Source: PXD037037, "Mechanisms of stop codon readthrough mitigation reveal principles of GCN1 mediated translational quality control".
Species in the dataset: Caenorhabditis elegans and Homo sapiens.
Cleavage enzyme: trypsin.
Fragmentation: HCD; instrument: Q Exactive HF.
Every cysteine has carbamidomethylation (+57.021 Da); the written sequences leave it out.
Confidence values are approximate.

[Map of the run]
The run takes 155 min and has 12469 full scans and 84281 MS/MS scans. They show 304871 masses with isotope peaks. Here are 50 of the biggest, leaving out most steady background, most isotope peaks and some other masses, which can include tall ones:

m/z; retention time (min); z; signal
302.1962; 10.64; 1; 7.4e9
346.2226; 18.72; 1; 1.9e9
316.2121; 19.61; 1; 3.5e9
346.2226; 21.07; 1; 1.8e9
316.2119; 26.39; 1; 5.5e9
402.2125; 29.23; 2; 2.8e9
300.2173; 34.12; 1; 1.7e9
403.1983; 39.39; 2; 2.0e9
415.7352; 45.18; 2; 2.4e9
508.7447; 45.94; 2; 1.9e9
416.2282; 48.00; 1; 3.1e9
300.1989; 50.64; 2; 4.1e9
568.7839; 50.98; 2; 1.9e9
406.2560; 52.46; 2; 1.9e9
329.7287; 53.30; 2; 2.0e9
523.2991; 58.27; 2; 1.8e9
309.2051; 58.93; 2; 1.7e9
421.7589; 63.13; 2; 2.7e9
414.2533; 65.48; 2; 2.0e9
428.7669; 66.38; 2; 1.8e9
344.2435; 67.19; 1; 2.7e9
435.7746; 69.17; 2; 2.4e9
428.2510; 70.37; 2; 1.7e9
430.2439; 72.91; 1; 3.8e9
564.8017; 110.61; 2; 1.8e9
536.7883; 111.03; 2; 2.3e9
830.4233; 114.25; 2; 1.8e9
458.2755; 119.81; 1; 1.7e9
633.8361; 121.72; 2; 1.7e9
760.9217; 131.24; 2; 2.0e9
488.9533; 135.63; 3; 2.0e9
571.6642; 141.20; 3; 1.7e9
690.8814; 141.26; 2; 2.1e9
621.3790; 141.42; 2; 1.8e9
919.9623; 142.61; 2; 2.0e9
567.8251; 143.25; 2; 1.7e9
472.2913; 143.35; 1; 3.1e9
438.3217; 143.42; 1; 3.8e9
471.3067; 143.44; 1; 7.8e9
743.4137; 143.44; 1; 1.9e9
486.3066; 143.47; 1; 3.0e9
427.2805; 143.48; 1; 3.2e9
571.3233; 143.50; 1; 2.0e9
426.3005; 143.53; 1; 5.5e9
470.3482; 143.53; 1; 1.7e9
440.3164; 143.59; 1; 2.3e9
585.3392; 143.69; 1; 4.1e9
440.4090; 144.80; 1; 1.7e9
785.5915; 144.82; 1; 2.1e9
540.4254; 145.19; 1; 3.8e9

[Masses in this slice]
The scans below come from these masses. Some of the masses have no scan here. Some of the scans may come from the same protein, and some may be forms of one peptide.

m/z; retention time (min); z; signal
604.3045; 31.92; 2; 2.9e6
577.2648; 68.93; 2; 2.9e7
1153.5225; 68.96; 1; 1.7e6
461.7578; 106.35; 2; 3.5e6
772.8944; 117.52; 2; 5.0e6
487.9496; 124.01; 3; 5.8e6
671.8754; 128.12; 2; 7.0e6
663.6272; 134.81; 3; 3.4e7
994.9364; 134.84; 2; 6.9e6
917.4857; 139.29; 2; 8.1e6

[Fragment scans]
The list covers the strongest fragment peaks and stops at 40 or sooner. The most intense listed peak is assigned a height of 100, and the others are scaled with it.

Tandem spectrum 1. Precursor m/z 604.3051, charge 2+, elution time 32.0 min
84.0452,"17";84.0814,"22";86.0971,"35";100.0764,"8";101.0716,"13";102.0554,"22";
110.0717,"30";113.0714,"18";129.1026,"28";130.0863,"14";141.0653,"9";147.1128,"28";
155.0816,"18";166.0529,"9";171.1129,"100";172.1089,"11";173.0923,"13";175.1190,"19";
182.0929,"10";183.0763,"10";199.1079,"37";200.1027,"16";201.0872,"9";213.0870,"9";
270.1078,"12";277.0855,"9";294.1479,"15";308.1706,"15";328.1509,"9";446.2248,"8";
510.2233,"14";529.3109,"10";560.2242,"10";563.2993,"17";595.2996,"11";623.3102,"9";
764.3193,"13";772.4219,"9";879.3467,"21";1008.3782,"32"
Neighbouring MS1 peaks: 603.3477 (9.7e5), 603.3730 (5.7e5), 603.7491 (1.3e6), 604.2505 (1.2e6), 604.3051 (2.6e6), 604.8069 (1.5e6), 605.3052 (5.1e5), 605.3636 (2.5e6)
Peptide call: QAATGGVISEM[Oxidation]K [fairly confident]
Marked peaks: 147.1128 is y1; 294.1479 is y2; 510.2233 is y4; 623.3102 is y5; 200.1027 is b2; 129.1026 is y1-H2O; 130.0863 is y1-NH3; 446.2248 is y4-CH4SO; 772.4219 is y8-CH4SO; 182.0929 is b2-H2O; 183.0763 is b2-NH3; 101.0716 is a1; 172.1089 is a2; 595.2996 is parent-H2O++; 84.0452 is Imm-E-H2O; 84.0814 is Imm-K-NH3; 86.0971 is Imm-L/I; 102.0554 is Imm-E

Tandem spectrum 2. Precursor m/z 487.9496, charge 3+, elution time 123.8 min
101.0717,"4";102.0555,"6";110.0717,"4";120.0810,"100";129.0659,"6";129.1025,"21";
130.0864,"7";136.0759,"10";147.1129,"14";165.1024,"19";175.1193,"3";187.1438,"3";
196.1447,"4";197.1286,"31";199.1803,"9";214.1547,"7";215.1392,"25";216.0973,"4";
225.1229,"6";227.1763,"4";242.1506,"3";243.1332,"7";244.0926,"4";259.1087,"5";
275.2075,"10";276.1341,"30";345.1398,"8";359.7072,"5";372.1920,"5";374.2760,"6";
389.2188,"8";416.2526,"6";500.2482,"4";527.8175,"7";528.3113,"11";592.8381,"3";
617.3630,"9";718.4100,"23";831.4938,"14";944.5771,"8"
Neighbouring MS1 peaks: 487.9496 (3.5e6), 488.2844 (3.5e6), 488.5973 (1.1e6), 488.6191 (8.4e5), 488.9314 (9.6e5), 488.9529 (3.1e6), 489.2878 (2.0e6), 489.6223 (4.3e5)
Peptide call: ELFQILTNEVKK [confident]
Marked peaks: 147.1129 is y1; 275.2075 is y2; 374.2760 is y3; 617.3630 is y5; 718.4100 is y6; 359.7072 is y6++; 831.4938 is y7; 416.2526 is y7++; 944.5771 is y8; 243.1332 is b2; 129.1025 is y1-H2O; 130.0864 is y1-NH3; 527.8175 is y9-H2O++; 528.3113 is y9-NH3++; 225.1229 is b2-H2O; 372.1920 is b3-H2O; 500.2482 is b4-H2O; 102.0555 is a1; 215.1392 is a2; 199.1803 is internal IL-CO; 214.1547 is internal QI-CO; 216.0973 is internal TN; 227.1763 is internal IL; 242.1506 is internal QI; 244.0926 is internal NE; 276.1341 is internal FQ; 345.1398 is internal TNE; 389.2188 is internal LFQ; 101.0717 is Imm-Q; 120.0810 is Imm-F

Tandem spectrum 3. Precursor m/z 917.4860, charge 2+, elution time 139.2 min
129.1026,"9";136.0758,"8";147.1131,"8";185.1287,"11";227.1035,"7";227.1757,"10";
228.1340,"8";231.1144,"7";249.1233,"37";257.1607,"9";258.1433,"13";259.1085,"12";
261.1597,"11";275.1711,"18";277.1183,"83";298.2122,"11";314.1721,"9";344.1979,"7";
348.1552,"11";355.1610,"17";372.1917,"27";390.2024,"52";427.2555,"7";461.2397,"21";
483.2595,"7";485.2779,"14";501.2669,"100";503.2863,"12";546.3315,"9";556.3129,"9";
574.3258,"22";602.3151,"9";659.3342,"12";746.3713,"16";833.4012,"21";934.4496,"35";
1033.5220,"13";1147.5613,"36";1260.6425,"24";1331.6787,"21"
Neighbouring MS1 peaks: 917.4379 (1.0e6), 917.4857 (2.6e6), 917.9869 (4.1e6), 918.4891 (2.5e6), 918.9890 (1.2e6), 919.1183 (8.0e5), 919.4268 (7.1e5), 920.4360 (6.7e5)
Peptide call: EFLLAINVTSSGTPEQK [confident]
Marked peaks: 147.1131 is y1; 275.1711 is y2; 501.2669 is y4; 602.3151 is y5; 659.3342 is y6; 746.3713 is y7; 833.4012 is y8; 934.4496 is y9; 1033.5220 is y10; 1147.5613 is y11; 1260.6425 is y12; 1331.6787 is y13; 277.1183 is b2; 390.2024 is b3; 503.2863 is b4; 574.3258 is b5; 129.1026 is y1-H2O; 257.1607 is y2-H2O; 258.1433 is y2-NH3; 483.2595 is y4-H2O; 259.1085 is b2-H2O; 372.1917 is b3-H2O; 485.2779 is b4-H2O; 556.3129 is b5-H2O; 249.1233 is a2; 546.3315 is a5; 185.1287 is internal LA; 227.1035 is internal PE; 227.1757 is internal LL; 228.1340 is internal IN; 261.1597 is internal FL; 298.2122 is internal LLA; 355.1610 is internal PEQ

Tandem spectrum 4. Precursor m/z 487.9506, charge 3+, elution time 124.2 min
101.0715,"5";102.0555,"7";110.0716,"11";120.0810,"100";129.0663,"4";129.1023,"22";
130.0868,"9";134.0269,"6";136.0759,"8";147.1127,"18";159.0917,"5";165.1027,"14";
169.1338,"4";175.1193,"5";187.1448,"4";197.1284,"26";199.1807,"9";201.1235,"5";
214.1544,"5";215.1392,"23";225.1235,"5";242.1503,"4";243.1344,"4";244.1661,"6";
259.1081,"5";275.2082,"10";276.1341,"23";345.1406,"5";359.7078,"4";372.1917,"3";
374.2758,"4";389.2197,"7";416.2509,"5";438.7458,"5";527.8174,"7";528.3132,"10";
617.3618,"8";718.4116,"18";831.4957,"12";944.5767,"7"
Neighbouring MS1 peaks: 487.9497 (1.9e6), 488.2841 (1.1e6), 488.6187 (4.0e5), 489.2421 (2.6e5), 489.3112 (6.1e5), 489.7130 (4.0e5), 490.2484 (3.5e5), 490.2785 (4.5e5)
Same precursor as scan 2 and at about the same time. Shared peaks include that scan's y2, y3, y5, y6, y6++, y7, y7++ and y8.
Peptide call: ELFQILTNEVKK [confident]
Marked peaks: 147.1127 is y1; 275.2082 is y2; 374.2758 is y3; 617.3618 is y5; 718.4116 is y6; 359.7078 is y6++; 831.4957 is y7; 416.2509 is y7++; 944.5767 is y8; 243.1344 is b2; 129.1023 is y1-H2O; 130.0868 is y1-NH3; 527.8174 is y9-H2O++; 528.3132 is y9-NH3++; 225.1235 is b2-H2O; 372.1917 is b3-H2O; 102.0555 is a1; 215.1392 is a2; 214.1544 is internal QI-CO; 242.1503 is internal QI; 276.1341 is internal FQ; 345.1406 is internal TNE; 389.2197 is internal LFQ; 101.0715 is Imm-Q; 120.0810 is Imm-F

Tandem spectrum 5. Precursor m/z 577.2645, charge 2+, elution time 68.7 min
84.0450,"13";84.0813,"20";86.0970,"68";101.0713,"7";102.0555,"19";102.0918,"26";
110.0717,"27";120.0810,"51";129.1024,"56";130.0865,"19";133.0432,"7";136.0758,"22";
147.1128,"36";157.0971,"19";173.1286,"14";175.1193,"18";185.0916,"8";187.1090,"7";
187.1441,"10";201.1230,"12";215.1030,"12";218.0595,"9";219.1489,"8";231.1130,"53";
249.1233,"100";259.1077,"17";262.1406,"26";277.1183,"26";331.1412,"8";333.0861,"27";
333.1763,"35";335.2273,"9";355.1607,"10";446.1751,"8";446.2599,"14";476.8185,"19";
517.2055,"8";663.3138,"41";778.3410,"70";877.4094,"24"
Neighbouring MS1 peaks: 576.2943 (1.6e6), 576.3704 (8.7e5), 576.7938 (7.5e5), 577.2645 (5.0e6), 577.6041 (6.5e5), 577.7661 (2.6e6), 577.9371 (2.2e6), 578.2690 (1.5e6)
Peptide call: EFVDGCLADK [confident]
Marked peaks: 147.1128 is y1; 262.1406 is y2; 333.1763 is y3; 446.2599 is y4; 663.3138 is y6; 778.3410 is y7; 877.4094 is y8; 277.1183 is b2; 129.1024 is y1-H2O; 130.0865 is y1-NH3; 259.1077 is b2-H2O; 102.0555 is a1; 249.1233 is a2; 187.1090 is internal VD-CO; 215.1030 is internal VD; 218.0595 is internal GC; 331.1412 is internal GCL; 333.0861 is internal DGC; 84.0450 is Imm-E-H2O; 84.0813 is Imm-K-NH3; 86.0970 is Imm-L/I; 120.0810 is Imm-F; 133.0432 is Imm-C(cam)

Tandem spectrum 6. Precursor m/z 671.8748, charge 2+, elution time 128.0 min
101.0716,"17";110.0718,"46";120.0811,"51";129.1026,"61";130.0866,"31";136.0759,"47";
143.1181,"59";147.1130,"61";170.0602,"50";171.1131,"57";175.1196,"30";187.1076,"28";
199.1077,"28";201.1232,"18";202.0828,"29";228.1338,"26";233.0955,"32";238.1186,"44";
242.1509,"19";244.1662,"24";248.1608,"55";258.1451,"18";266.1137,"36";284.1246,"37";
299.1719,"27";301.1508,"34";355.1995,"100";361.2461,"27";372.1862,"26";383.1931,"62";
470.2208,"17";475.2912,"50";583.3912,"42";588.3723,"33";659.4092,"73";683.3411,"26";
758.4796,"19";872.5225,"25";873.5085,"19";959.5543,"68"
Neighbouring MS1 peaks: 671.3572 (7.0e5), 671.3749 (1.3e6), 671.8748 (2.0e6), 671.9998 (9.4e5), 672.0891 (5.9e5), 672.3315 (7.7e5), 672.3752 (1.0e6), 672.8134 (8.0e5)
Peptide call: LGAEVVIWDVNK [fairly confident]
Marked peaks: 147.1130 is y1; 171.1131 is b2; 242.1509 is b3; 129.1026 is y1-H2O; 130.0866 is y1-NH3; 143.1181 is a2

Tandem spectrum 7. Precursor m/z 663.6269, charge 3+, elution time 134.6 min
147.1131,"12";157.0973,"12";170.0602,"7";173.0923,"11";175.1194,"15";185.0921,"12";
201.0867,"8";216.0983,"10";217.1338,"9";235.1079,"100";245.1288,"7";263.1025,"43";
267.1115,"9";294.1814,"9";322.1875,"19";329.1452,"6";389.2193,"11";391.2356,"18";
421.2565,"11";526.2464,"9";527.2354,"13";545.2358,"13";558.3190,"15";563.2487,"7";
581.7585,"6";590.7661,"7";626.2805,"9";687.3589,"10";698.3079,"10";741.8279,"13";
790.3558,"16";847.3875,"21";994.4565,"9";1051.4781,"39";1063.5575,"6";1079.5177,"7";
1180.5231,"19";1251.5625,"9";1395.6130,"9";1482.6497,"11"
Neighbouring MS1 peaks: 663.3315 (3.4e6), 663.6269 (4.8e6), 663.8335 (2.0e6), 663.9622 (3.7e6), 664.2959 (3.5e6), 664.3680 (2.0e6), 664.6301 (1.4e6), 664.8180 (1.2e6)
Peptide call: DFFPSGSAEGFCEHVFR [confident]
Marked peaks: 175.1194 is y1; 322.1875 is y2; 421.2565 is y3; 558.3190 is y4; 687.3589 is y5; 847.3875 is y6; 994.4565 is y7; 1051.4781 is y8; 526.2464 is y8++; 1180.5231 is y9; 590.7661 is y9++; 1251.5625 is y10; 626.2805 is y10++; 1395.6130 is y12; 698.3079 is y12++; 1482.6497 is y13; 741.8279 is y13++; 790.3558 is y14++; 527.2354 is y14+++; 263.1025 is b2; 581.7585 is y9-H2O++; 235.1079 is a2; 157.0973 is internal PS-CO; 173.0923 is internal AE-CO; 185.0921 is internal PS; 201.0867 is internal AE; 216.0983 is internal GSA; 217.1338 is internal FP-CO; 245.1288 is internal FP; 267.1115 is internal EH; 329.1452 is internal PSGS

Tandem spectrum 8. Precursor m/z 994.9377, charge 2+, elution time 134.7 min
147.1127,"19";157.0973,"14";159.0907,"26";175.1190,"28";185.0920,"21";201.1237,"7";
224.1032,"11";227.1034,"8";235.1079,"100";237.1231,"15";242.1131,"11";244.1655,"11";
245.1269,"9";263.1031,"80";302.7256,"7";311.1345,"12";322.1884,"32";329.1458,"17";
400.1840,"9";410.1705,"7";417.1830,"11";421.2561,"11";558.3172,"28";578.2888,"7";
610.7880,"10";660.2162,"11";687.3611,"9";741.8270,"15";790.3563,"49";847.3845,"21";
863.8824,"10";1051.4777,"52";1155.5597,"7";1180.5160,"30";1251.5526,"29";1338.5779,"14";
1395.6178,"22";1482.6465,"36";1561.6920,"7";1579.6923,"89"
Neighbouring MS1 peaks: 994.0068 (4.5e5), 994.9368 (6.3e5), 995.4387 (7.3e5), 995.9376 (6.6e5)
The same neutral mass as scan 7, in a different charge state and at about the same time. Recurring here: scan 7's y6, y8, y9, y10, y12, y13, y13++ and y14++.
Peptide call: DFFPSGSAEGFCEHVFR [confident]
Marked peaks: 175.1190 is y1; 322.1884 is y2; 421.2561 is y3; 558.3172 is y4; 687.3611 is y5; 847.3845 is y6; 1051.4777 is y8; 1180.5160 is y9; 1251.5526 is y10; 1338.5779 is y11; 1395.6178 is y12; 1482.6465 is y13; 741.8270 is y13++; 1579.6923 is y14; 790.3563 is y14++; 863.8824 is y15++; 263.1031 is b2; 410.1705 is b3; 1561.6920 is y14-H2O; 235.1079 is a2; 157.0973 is internal PS-CO; 185.0920 is internal PS; 224.1032 is internal PSG-H2O; 242.1131 is internal PSG; 245.1269 is internal FP; 329.1458 is internal PSGS; 400.1840 is internal PSGSA

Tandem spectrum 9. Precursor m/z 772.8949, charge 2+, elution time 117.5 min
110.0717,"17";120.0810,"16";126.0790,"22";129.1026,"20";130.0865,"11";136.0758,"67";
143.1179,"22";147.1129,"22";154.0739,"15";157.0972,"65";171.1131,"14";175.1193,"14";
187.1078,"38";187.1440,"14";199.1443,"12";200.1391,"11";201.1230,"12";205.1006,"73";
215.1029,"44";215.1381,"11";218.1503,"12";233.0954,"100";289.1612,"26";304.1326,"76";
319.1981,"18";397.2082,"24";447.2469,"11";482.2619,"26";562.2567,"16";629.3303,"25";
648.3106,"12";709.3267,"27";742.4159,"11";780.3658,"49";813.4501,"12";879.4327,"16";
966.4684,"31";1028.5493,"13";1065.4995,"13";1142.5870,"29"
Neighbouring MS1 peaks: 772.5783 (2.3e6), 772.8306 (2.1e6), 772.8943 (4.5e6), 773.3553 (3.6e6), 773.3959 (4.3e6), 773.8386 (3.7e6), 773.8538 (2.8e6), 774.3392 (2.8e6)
Peptide call: TMAVNTNALFYTAK [confident]
Marked peaks: 147.1129 is y1; 218.1503 is y2; 319.1981 is y3; 482.2619 is y4; 629.3303 is y5; 742.4159 is y6; 813.4501 is y7; 1028.5493 is y9; 1142.5870 is y10; 233.0954 is b2; 304.1326 is b3; 129.1026 is y1-H2O; 130.0865 is y1-NH3; 200.1391 is y2-H2O; 201.1230 is y2-NH3; 205.1006 is a2; 143.1179 is internal AV-CO; 171.1131 is internal AV; 120.0810 is Imm-F; 136.0758 is Imm-Y

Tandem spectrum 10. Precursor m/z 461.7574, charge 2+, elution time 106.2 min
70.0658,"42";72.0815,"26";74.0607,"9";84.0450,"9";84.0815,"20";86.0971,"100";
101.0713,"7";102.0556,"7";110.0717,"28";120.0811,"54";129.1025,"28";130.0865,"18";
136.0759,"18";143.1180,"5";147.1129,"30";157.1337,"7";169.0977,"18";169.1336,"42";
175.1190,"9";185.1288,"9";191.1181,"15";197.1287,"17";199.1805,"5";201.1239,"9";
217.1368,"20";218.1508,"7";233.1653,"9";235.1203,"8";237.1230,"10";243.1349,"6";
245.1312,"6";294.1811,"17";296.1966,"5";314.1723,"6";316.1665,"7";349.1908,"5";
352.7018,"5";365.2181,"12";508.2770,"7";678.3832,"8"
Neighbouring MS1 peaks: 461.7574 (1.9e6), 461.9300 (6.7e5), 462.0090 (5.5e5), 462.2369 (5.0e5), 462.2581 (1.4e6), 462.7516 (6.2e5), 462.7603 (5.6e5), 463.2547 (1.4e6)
Peptide call: LMALEFAK [fairly confident]
Marked peaks: 147.1129 is y1; 218.1508 is y2; 365.2181 is y3; 678.3832 is y6; 245.1312 is b2; 316.1665 is b3; 129.1025 is y1-H2O; 130.0865 is y1-NH3; 201.1239 is y2-NH3; 217.1368 is a2; 157.1337 is internal AL-CO; 185.1288 is internal AL; 243.1349 is internal LE; 314.1723 is internal ALE; 84.0450 is Imm-E-H2O; 84.0815 is Imm-K-NH3; 86.0971 is Imm-L/I; 102.0556 is Imm-E; 120.0811 is Imm-F

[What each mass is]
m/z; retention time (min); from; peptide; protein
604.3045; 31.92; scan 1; QAATGGVISEM[Oxidation]K; Y39B6A.33
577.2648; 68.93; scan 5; EFVDGCLADK; ncs-2
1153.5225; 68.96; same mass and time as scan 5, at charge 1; EFVDGCLADK; ncs-2
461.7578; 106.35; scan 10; LMALEFAK; dhs-19
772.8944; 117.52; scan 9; TMAVNTNALFYTAK; dhs-19
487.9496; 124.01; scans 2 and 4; ELFQILTNEVKK; ncs-2
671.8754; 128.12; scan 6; LGAEVVIWDVNK; dhs-19
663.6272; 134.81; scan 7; DFFPSGSAEGFCEHVFR; ncs-2
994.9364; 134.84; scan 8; DFFPSGSAEGFCEHVFR; ncs-2
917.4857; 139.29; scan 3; EFLLAINVTSSGTPEQK; ncs-2

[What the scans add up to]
- Scans 2, 3, 4, 5, 7 and 8: 4 peptides of Neuronal calcium sensor 2 (ncs-2, P36609). These scans cover residues 56-72, 86-102 and 169-190 of its 190 residues.
- Scans 6, 9 and 10: 3 peptides of DeHydrogenases, Short chain (dhs-19, Q22392). These scans cover residues 54-73 and 143-156 of its 307 residues.